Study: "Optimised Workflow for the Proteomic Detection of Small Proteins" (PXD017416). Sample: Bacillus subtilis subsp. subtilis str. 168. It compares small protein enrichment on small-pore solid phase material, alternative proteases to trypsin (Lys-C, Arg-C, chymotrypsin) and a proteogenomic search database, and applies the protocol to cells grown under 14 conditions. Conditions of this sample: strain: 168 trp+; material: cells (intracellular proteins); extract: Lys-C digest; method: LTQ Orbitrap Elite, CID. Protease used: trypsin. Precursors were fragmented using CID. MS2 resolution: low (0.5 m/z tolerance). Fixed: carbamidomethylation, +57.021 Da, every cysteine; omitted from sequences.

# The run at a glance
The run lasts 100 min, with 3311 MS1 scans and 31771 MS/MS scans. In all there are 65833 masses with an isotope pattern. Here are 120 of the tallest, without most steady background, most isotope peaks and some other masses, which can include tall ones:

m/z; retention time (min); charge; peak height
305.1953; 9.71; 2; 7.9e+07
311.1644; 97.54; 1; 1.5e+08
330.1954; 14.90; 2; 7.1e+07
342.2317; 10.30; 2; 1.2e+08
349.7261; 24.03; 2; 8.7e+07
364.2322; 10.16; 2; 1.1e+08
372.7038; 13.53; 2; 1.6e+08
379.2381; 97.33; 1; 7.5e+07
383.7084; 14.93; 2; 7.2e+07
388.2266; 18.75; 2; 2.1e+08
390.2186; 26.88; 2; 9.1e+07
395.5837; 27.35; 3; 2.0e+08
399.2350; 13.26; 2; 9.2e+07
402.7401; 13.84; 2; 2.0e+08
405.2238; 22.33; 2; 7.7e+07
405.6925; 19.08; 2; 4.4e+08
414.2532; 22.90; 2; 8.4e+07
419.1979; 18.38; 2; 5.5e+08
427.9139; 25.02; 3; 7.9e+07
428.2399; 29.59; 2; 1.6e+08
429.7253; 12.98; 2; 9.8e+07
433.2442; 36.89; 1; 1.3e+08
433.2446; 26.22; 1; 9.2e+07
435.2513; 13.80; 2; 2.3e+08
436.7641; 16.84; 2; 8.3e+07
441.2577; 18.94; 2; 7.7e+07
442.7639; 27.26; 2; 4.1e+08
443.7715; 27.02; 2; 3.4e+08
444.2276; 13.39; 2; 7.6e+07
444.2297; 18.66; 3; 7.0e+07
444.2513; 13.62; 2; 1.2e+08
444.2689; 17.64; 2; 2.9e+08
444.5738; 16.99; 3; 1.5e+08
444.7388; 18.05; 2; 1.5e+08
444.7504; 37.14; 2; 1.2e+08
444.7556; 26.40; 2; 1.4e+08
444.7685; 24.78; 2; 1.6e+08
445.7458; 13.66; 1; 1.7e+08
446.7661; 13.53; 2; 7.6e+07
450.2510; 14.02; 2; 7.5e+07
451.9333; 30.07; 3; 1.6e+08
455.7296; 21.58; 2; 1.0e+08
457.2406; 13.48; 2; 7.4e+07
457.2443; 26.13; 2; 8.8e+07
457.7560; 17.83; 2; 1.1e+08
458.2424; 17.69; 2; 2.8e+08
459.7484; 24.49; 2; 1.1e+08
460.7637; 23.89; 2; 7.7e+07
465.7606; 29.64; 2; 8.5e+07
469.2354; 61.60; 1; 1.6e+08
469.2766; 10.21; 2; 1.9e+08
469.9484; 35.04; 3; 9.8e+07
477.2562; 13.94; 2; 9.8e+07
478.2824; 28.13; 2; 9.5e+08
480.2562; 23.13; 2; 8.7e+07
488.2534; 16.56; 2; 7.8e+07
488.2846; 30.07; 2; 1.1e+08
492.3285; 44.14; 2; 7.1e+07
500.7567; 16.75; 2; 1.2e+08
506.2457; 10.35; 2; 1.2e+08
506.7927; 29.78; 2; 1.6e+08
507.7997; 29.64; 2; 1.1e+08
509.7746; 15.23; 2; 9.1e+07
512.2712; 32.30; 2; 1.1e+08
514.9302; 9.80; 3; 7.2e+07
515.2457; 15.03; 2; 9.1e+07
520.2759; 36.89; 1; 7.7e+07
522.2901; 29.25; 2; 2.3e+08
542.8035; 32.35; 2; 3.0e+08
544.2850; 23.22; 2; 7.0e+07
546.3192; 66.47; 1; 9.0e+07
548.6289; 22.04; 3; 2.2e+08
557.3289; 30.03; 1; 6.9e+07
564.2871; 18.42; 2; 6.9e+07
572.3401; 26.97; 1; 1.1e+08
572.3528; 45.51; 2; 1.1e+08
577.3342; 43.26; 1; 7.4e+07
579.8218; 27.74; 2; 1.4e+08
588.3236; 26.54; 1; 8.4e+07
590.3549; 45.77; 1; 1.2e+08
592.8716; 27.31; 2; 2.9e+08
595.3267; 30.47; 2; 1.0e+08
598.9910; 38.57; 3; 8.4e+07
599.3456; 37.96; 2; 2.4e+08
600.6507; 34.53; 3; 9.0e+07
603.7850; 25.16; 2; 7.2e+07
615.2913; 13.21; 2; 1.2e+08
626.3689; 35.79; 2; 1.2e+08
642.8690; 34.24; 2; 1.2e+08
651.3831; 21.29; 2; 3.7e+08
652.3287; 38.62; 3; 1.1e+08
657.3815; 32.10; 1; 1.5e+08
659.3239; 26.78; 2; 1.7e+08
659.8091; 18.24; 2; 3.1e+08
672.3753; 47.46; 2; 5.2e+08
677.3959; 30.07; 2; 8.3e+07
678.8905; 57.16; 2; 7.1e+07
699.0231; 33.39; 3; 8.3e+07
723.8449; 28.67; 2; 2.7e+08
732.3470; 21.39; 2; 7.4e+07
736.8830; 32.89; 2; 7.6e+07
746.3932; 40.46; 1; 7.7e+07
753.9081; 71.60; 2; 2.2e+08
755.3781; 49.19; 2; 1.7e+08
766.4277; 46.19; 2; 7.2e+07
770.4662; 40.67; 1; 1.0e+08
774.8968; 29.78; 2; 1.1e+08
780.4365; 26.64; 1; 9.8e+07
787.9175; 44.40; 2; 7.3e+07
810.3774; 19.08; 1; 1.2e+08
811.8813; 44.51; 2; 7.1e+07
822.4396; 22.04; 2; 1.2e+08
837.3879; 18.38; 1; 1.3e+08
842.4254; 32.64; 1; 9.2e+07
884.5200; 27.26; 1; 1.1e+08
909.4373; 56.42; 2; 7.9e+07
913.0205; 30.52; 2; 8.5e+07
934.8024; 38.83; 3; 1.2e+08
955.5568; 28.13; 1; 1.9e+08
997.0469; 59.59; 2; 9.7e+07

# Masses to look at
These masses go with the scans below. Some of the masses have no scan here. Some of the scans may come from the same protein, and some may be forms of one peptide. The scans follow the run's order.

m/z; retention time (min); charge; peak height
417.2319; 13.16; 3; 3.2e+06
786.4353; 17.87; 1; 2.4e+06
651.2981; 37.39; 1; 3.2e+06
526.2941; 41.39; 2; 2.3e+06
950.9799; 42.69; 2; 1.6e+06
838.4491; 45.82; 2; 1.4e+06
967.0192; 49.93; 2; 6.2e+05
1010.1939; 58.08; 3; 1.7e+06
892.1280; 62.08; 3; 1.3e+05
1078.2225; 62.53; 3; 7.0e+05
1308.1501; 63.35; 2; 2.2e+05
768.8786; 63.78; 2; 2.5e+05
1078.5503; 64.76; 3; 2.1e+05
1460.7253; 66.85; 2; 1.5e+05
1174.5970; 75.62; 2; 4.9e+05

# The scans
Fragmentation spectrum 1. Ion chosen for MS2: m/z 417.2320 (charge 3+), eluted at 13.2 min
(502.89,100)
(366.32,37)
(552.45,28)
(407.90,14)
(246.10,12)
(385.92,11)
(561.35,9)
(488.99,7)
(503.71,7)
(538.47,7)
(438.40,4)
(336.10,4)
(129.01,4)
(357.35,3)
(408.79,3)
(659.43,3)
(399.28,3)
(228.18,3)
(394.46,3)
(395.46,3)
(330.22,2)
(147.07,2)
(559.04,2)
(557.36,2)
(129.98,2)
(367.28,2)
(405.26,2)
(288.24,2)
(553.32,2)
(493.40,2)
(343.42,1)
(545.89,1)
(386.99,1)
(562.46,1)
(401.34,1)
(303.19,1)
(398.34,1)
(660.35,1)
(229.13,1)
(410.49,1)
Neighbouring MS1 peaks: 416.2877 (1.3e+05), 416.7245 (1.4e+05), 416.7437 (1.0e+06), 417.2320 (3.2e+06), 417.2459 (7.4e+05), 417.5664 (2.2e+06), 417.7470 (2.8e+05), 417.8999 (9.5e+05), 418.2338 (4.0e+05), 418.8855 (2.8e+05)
Potential peptides: {"EGFAKLTEQVK": 0.55}
From: NADPH dehydrogenase (namA, P54550), if the peptide is right
Fragment annotation:
- y(1)-18, 129.01
- y(1), 147.07
- y(2)-18, 228.18
- y(2), 246.10
- b(9)(2+), 502.89
- b(10)(2+), 552.45

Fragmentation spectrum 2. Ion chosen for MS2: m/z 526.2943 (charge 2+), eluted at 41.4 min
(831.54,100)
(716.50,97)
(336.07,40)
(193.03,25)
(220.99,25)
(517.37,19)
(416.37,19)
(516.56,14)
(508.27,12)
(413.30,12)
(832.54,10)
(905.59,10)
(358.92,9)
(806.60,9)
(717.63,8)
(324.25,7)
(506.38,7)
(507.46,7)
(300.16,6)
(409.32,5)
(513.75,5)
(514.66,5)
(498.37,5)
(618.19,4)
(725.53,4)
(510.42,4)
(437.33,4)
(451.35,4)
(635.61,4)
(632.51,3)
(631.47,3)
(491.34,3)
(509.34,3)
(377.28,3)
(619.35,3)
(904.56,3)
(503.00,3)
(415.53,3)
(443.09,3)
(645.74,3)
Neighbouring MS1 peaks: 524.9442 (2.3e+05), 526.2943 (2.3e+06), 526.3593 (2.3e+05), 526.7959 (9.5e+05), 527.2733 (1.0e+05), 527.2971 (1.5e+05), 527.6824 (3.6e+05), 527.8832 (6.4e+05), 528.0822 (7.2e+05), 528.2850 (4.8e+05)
Potential peptides: {"GYDPIFIVK": 0.99}
From: dITP/XTP pyrophosphatase (ysnA, P94558)
Fragment annotation:
- a(2), 193.03
- b(2), 220.99
- b(3), 336.07
- y(6)(2+), 358.92
- y(7)(2+), 416.37
- y(4), 506.38
- parent-18(2+), 517.37
- y(6), 716.50
- y(6) M+1, 717.63
- b(7), 806.60
- y(7), 831.54
- y(7) M+1, 832.54
- b(8), 905.59

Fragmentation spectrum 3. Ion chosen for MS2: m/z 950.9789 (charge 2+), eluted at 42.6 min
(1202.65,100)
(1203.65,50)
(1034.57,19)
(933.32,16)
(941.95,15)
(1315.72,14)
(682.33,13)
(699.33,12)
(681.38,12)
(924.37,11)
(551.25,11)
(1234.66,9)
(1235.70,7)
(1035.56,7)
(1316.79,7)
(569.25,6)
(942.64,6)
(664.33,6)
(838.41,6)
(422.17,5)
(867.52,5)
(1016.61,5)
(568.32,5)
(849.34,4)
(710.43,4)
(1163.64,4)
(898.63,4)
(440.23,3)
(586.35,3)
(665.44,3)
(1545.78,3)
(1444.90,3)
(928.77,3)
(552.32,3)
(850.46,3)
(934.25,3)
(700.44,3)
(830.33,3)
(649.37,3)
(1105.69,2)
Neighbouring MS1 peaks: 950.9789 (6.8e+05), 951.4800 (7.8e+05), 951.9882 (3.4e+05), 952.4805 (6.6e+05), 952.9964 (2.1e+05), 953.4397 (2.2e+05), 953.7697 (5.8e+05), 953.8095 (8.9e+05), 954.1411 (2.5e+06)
Potential peptides: {"QLNTEIPAPVQYERGW": 0.99}
From: NADPH dehydrogenase (namA, P54550)
Fragment annotation:
- b(4)-17, 440.23
- b(5)-18, 568.32
- b(5)-17, 569.25
- b(5), 586.35
- y(11)-18(2+), 649.37
- b(6)-18, 681.38
- b(6)-17, 682.33
- b(6), 699.33
- b(6) M+1, 700.44
- y(5), 710.43
- y(6), 838.41
- b(8), 867.52
- parent-18(2+), 941.95
- y(8)-18, 1016.61
- y(8), 1034.57
- y(8) M+1, 1035.56
- y(9), 1105.69
- a(11), 1163.64
- y(10), 1202.65
- y(10) M+1, 1203.65
- y(11), 1315.72
- y(11) M+1, 1316.79
- y(12), 1444.90
- y(13), 1545.78

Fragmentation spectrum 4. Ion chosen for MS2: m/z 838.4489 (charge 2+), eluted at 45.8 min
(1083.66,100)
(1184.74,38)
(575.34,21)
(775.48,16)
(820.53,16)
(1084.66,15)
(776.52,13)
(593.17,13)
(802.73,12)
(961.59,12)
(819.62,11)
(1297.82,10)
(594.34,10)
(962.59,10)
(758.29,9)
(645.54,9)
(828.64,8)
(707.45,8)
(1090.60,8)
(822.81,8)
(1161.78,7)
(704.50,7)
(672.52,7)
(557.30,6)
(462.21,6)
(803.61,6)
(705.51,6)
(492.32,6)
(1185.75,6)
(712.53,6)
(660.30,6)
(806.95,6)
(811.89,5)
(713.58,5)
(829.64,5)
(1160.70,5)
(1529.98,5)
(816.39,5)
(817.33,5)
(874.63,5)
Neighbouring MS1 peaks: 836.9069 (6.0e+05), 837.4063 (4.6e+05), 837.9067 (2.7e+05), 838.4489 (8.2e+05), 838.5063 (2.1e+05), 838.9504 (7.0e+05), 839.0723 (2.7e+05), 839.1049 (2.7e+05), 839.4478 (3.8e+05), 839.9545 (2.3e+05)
Potential peptides: {"ASGYLTPDLLEQQIK": 0.99}
From: Probable nitronate monooxygenase (yrpB, O05413)
Fragment annotation:
- b(5), 492.32
- b(6)-18, 575.34
- b(6) or y(10)(2+), 593.17
- y(5), 645.54
- b(7)-18, 672.52
- y(6), 758.29
- y(9), 1083.66
- y(9) M+1, 1084.66
- b(11), 1160.70
- y(10), 1184.74
- y(10) M+1, 1185.75
- y(11), 1297.82
- b(14), 1529.98

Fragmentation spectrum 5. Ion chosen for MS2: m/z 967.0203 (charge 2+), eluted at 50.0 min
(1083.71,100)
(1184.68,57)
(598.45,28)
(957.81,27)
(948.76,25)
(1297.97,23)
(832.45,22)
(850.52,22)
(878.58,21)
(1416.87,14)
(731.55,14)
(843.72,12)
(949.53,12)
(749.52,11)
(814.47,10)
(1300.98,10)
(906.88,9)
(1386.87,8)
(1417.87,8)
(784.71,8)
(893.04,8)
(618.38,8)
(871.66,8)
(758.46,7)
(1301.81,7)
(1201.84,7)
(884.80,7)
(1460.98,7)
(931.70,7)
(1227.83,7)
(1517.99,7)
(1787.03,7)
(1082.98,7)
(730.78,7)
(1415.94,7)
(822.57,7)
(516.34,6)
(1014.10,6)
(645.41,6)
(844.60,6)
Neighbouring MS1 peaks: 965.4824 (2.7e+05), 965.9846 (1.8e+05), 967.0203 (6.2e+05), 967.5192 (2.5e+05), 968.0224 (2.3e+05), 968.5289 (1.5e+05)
Relative to scan 4, the neutral mass is about 257.14 Da heavier. Shared peaks include that scan's y(5), y(6), y(9), y(10) and y(11). Shifted by that mass: that scan's b(5) to 749.52 (b(8) here), b(11) to 1417.87 (b(14) here), b(14) to 1787.03 (b(17) here).
Potential peptides: {"GSLASGYLTPDLLEQQIK": 0.99}
From: Probable nitronate monooxygenase (yrpB, O05413)
Fragment annotation:
- y(4), 516.34
- b(7)-18, 618.38
- y(5), 645.41
- b(8), 749.52
- y(6), 758.46
- a(9), 822.57
- b(9)-18, 832.45
- b(9), 850.52
- y(7), 871.66
- y(9), 1083.71
- y(10), 1184.68
- y(11), 1297.97
- b(14), 1417.87
- y(12), 1460.98
- b(17), 1787.03

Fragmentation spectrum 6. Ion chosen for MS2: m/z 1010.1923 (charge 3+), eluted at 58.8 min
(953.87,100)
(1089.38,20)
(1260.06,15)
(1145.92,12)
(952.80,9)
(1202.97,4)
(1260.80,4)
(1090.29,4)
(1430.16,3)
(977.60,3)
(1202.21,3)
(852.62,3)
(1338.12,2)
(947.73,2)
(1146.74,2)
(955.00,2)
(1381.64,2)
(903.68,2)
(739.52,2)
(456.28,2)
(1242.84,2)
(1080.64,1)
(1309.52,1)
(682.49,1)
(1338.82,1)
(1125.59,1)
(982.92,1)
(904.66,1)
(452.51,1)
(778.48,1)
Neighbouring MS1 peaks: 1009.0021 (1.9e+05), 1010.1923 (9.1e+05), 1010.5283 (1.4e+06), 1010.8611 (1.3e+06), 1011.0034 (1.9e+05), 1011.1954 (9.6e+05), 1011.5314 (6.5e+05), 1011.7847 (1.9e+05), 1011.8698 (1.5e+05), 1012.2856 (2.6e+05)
Potential peptides: {"VAPSGVDLICIPAFTDIQIDGEERTAIK": 0.90}
From: Stage V sporulation protein S (spoVS, P45693)
Fragment annotation:
- b(8), 739.52
- b(9), 852.62
- y(17)(2+), 952.80
- y(26)(3+), 953.87
- y(27)(3+), 977.60
- y(19)(2+), 1089.38
- y(20)(2+), 1145.92
- y(21)(2+), 1202.21
- y(22)(2+), 1260.06
- y(24)(2+), 1338.12
- y(25)(2+), 1381.64
- y(26)(2+), 1430.16

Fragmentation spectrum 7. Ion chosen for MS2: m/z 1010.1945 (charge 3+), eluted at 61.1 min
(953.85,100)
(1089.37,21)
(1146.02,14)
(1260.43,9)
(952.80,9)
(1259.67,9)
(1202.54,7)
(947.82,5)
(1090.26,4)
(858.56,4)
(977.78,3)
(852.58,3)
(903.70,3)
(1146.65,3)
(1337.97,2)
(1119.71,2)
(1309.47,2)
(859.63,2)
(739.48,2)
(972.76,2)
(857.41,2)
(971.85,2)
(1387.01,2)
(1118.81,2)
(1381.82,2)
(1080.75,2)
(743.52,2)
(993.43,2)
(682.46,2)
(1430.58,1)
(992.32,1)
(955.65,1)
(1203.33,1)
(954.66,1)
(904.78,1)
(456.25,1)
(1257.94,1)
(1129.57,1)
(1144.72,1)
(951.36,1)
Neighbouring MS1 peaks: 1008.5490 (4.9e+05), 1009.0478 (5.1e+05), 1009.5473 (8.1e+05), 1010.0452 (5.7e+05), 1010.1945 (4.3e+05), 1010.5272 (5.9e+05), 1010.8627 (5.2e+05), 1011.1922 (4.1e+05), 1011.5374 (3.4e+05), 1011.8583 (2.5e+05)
Same precursor as scan 6, but 2 min later. The peaks in common include that scan's b(8), b(9), y(17)(2+), y(19)(2+), y(20)(2+), y(21)(2+), y(24)(2+) and y(26)(3+).
Potential peptides: {"VAPSGVDLICIPAFTDIQIDGEERTAIK": 0.90}
From: Stage V sporulation protein S (spoVS, P45693)
Fragment annotation:
- b(8), 739.48
- b(9), 852.58
- y(8), 903.70
- y(8) M+1, 904.78
- y(17)(2+), 952.80
- y(26)(3+), 953.85
- y(19)(2+), 1089.37
- y(20)(2+), 1146.02
- y(21)(2+), 1202.54
- y(11) or y(22)(2+), 1259.67
- y(23)(2+), 1309.47
- y(24)(2+), 1337.97

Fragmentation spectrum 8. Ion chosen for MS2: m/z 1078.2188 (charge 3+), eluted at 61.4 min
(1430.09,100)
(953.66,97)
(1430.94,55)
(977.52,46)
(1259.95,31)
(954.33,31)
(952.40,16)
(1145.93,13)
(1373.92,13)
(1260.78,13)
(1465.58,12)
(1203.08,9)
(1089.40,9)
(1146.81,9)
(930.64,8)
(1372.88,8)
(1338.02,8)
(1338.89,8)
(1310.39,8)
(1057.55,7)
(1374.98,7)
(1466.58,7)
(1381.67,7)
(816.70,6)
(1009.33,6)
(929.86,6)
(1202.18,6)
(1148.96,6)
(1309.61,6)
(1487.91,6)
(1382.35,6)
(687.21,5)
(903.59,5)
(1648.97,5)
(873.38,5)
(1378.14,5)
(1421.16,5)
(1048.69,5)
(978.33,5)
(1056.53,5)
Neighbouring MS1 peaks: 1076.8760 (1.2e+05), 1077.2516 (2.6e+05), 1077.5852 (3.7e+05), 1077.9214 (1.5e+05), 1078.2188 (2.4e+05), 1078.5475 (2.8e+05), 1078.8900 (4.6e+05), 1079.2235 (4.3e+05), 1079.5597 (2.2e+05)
Compared with scan 7, this peptide measures about 204.07 Da heavier. Recurring here: scan 7's y(8), y(17)(2+), y(19)(2+), y(20)(2+), y(21)(2+), y(24)(2+) and y(26)(3+). Moved by the same mass: that scan's b(9) to 1056.53 (b(11) here).
Potential peptides: {"GFVAPSGVDLICIPAFTDIQIDGEERTAIK": 0.90}
From: Stage V sporulation protein S (spoVS, P45693)
Fragment annotation:
- y(8), 903.59
- y(17)(2+), 952.40
- y(26)(3+), 953.66
- y(27)(3+), 977.52
- y(18)(2+), 1009.33
- b(11), 1056.53
- y(19)(2+), 1089.40
- y(20)(2+), 1145.93
- y(21)(2+), 1202.18
- y(22)(2+), 1259.95
- y(24)(2+), 1338.02
- y(12), 1372.88
- y(26)(2+), 1430.09
- y(27)(2+), 1465.58
- y(13), 1487.91

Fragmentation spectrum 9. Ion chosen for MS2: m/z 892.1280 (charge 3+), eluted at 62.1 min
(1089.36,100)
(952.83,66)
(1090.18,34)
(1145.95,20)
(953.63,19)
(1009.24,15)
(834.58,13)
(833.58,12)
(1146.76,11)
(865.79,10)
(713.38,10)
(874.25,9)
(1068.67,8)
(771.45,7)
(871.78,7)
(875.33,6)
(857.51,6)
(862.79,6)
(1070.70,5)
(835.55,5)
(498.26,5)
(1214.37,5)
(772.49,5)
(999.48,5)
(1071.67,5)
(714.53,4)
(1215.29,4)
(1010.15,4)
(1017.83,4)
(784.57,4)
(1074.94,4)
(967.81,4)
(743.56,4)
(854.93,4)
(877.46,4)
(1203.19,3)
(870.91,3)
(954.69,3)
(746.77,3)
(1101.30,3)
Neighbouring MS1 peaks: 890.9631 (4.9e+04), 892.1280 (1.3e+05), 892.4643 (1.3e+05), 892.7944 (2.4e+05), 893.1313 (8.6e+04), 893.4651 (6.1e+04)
Compared with scan 6, this peptide measures about 354.19 Da lighter. Recurring here: that scan's y(17)(2+), y(19)(2+) and y(20)(2+). Shifted by that mass: scan 6's b(9) to 498.26 (b(5) here).
Potential peptides: {"GVDLICIPAFTDIQIDGEERTAIK": 0.60}
From: Stage V sporulation protein S (spoVS, P45693), if the peptide is right
Fragment annotation:
- b(5), 498.26
- b(7), 771.45
- b(16)-18(2+), 877.46
- y(17)(2+), 952.83
- y(18)(2+), 1009.24
- y(19)(2+), 1089.36
- y(20)(2+), 1145.95

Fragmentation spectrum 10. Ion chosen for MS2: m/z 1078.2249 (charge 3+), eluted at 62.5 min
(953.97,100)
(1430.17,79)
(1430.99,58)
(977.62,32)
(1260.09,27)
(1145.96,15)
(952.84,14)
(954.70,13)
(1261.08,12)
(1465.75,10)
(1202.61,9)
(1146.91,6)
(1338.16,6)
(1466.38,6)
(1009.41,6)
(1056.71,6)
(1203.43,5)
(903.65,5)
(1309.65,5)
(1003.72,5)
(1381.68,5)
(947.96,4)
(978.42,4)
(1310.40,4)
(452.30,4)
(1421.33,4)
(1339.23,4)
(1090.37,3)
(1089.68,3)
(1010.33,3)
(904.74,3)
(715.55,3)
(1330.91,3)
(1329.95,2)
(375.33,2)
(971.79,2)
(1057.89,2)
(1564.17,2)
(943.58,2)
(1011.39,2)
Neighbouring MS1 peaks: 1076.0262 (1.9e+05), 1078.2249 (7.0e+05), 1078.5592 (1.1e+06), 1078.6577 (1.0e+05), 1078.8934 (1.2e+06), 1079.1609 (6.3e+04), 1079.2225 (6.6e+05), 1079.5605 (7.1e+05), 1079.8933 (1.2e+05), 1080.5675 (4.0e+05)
The same precursor as scan 8. Shared peaks include that scan's y(20)(2+), y(21)(2+), y(22)(2+), y(24)(2+), y(26)(2+), y(26)(3+), y(27)(2+) and y(27)(3+).
Potential peptides: {"GFVAPSGVDLICIPAFTDIQIDGEERTAIK": 0.90}
From: Stage V sporulation protein S (spoVS, P45693)
Fragment annotation:
- b(4), 375.33
- y(8)(2+), 452.30
- b(8), 715.55
- y(8), 903.65
- y(8) M+1, 904.74
- b(10), 943.58
- y(17)(2+), 952.84
- y(26)(3+), 953.97
- y(27)(3+), 977.62
- y(18)(2+), 1009.41
- b(11), 1056.71
- b(11) M+1, 1057.89
- y(20)(2+), 1145.96
- y(21)(2+), 1202.61
- y(22)(2+), 1260.09
- y(23)(2+), 1309.65
- b(13), 1329.95
- y(24)(2+), 1338.16
- y(25)(2+), 1381.68
- y(26)(2+), 1430.17
- y(27)(2+), 1465.75

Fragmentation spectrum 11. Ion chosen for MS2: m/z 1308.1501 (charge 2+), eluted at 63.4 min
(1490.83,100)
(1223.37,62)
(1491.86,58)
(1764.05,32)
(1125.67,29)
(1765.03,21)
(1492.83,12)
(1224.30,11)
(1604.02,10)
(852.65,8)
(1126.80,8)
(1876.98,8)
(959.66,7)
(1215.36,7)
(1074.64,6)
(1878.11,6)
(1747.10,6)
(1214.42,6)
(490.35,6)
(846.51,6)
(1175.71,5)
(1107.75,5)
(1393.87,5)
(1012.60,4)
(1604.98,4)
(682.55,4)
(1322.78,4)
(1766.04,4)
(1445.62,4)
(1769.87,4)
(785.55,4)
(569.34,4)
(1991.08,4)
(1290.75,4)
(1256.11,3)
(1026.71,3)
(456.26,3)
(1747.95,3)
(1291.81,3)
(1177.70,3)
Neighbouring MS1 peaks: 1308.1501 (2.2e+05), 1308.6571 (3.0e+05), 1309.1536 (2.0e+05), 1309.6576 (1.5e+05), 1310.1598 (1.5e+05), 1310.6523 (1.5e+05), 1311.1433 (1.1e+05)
Potential peptides: {"VAPSGVDLICIPAFTDIQIDGEER": 0.99}
From: Stage V sporulation protein S (spoVS, P45693)
Fragment annotation:
- y(4), 490.35
- y(7), 846.51
- b(9), 852.65
- y(8), 959.66
- b(10), 1012.60
- y(9), 1074.64
- b(11)-18, 1107.75
- b(11), 1125.67
- b(11) M+1, 1126.80
- y(10), 1175.71
- y(22)-18(2+), 1214.42
- y(22)(2+), 1223.37
- y(11), 1322.78
- y(12), 1393.87
- y(13), 1490.83
- y(13) M+1, 1491.86
- y(14), 1604.02
- y(14) M+1, 1604.98
- y(15), 1764.05
- y(15) M+1, 1765.03
- y(16), 1876.98
- y(16) M+1, 1878.11

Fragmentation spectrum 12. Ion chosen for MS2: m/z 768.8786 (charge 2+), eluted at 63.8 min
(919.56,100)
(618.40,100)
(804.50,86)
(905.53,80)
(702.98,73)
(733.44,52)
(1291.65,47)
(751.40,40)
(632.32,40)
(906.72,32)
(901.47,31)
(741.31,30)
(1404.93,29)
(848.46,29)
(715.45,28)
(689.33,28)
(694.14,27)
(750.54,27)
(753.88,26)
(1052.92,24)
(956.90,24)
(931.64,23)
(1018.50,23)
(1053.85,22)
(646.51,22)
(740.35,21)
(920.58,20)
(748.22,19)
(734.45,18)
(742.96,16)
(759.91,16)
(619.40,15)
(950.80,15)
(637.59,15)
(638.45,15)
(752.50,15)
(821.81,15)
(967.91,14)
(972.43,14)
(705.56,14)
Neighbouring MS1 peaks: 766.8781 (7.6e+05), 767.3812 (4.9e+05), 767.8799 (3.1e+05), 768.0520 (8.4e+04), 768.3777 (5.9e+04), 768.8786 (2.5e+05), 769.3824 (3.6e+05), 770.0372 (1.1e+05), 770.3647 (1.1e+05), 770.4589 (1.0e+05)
Potential peptides: {"EIFELTDAPFQIN": 0.99}
From: Probable nitronate monooxygenase (yrpB, O05413)
Fragment annotation:
- y(5), 618.40
- y(5) M+1, 619.40
- b(5), 632.32
- y(6), 689.33
- b(6)-18, 715.45
- b(6), 733.44
- b(6) M+1, 734.45
- parent-18(2+), 759.91
- y(7), 804.50
- b(7), 848.46
- b(8)-18, 901.47
- y(8), 905.53
- y(8) M+1, 906.72
- b(8), 919.56
- b(8) M+1, 920.58
- y(9), 1018.50
- b(11), 1291.65

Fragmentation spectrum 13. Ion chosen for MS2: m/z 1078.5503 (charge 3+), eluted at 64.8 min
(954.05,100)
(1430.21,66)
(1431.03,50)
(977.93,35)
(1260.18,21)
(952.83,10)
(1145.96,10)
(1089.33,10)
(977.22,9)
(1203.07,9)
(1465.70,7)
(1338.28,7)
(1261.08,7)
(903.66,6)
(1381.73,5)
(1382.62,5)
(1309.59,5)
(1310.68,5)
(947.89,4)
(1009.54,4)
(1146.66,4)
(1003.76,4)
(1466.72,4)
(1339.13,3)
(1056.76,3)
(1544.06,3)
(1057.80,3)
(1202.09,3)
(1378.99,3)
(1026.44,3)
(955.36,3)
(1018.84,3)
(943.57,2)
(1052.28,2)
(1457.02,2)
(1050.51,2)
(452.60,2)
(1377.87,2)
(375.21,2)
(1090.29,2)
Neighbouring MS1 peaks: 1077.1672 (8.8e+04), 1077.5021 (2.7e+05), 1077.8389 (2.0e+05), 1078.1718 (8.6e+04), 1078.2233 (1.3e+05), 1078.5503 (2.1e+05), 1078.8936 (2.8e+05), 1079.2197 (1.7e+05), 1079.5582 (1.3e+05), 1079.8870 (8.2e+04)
Relative to scan 10, this peptide measures about 0.98 Da heavier. Shared peaks include that scan's y(20)(2+), y(21)(2+), y(22)(2+), y(24)(2+), y(25)(2+), y(26)(2+), y(26)(3+) and y(27)(3+).
Potential peptides: {"GFVAPSGVDLICIPAFTDIQ[Deamidated]IDGEERTAIK": 0.85}
From: Stage V sporulation protein S (spoVS, P45693)
Fragment annotation:
- b(4), 375.21
- y(8)(2+), 452.60
- y(8), 903.66
- b(10), 943.57
- y(17)(2+), 952.83
- y(26)(3+), 954.05
- y(27)(3+), 977.93
- y(18)(2+), 1009.54
- y(9), 1018.84
- b(20)(2+), 1052.28
- b(11), 1056.76
- y(19)(2+), 1089.33
- y(20)(2+), 1145.96
- y(21)(2+), 1203.07
- y(22)(2+), 1260.18
- y(24)(2+), 1338.28
- y(25)(2+), 1381.73
- y(26)(2+), 1430.21
- y(27)-18(2+), 1457.02

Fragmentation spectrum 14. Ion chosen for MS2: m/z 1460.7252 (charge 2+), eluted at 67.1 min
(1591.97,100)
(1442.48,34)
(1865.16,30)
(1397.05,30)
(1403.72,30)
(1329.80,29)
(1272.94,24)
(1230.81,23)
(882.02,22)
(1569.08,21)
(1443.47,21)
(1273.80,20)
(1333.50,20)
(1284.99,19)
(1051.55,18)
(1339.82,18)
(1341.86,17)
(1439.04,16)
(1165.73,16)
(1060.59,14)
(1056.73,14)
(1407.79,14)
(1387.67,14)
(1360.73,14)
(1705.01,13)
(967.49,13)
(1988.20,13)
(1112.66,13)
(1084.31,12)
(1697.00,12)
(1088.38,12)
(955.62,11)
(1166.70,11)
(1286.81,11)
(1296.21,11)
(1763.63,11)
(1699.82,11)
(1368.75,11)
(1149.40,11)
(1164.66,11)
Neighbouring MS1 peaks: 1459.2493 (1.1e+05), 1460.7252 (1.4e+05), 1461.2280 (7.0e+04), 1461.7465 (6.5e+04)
Potential peptides: {"GFVAPSGVDLICIPAFTDIQIDGEERT": 0.60}
From: Stage V sporulation protein S (spoVS, P45693), if the peptide is right
Fragment annotation:
- b(11), 1056.73
- y(9), 1060.59
- b(13), 1329.80
- y(14), 1591.97
- y(15), 1705.01
- y(16), 1865.16

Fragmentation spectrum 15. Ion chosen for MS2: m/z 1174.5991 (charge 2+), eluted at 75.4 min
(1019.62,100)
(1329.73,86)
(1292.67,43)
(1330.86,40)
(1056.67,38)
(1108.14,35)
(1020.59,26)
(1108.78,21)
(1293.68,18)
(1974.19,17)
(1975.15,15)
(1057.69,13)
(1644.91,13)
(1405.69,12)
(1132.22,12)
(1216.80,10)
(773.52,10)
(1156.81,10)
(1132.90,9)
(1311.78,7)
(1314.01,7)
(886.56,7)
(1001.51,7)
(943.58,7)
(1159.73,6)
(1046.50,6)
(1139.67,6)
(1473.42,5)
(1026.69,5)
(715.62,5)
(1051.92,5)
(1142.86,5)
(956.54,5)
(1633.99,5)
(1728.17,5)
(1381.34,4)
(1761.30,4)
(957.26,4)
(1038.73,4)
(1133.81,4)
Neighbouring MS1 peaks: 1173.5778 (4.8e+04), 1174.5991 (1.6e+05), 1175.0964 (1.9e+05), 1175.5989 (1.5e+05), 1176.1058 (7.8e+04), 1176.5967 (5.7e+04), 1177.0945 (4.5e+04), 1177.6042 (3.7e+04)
Compared with scan 10, this peptide measures about 884.47 Da lighter. Shared peaks include scan 10's b(8), b(10), b(11) and b(13).
Potential peptides: {"GFVAPSGVDLICIPAFTDIQID": 0.90}
From: Stage V sporulation protein S (spoVS, P45693)
Fragment annotation:
- b(8), 715.62
- b(10), 943.58
- y(9)-18, 1001.51
- y(9), 1019.62
- y(9) M+1, 1020.59
- b(11)-18, 1038.73
- b(11), 1056.67
- b(11) M+1, 1057.69
- y(10), 1132.90
- y(10) M+1, 1133.81
- b(12), 1216.80
- y(11), 1292.67
- y(11) M+1, 1293.68
- b(13)-18, 1311.78
- b(13), 1329.73
- b(13) M+1, 1330.86
- y(12), 1405.69
- y(14), 1633.99
- b(16), 1644.91
- b(17)-18, 1728.17
- b(19) or y(18), 1974.19

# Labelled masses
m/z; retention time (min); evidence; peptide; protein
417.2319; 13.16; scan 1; EGFAKLTEQVK (uncertain); namA, if the peptide is right
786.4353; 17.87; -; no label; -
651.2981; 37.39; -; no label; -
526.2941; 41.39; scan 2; GYDPIFIVK; ysnA
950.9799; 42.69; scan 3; QLNTEIPAPVQYERGW; namA
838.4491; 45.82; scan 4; ASGYLTPDLLEQQIK; yrpB
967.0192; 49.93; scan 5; GSLASGYLTPDLLEQQIK; yrpB
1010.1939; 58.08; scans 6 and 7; VAPSGVDLICIPAFTDIQIDGEERTAIK; spoVS
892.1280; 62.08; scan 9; GVDLICIPAFTDIQIDGEERTAIK (uncertain); spoVS, if the peptide is right
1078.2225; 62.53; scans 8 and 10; GFVAPSGVDLICIPAFTDIQIDGEERTAIK; spoVS
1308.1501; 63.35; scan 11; VAPSGVDLICIPAFTDIQIDGEER; spoVS
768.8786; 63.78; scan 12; EIFELTDAPFQIN; yrpB
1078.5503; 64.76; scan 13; GFVAPSGVDLICIPAFTDIQ[Deamidated]IDGEERTAIK; spoVS
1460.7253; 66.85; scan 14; GFVAPSGVDLICIPAFTDIQIDGEERT (uncertain); spoVS, if the peptide is right
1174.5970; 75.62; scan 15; GFVAPSGVDLICIPAFTDIQID; spoVS

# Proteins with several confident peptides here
- Scans 4, 5 and 12: 3 peptides of Probable nitronate monooxygenase (yrpB, O05413). These scans cover residues 39-69 of its 347 residues.
- Scans 6, 7, 8, 10, 11, 13 and 15: 4 peptides of Stage V sporulation protein S (spoVS, P45693). These scans cover residues 51-80 of its 86 residues. Scans 9 and 14 may belong here too.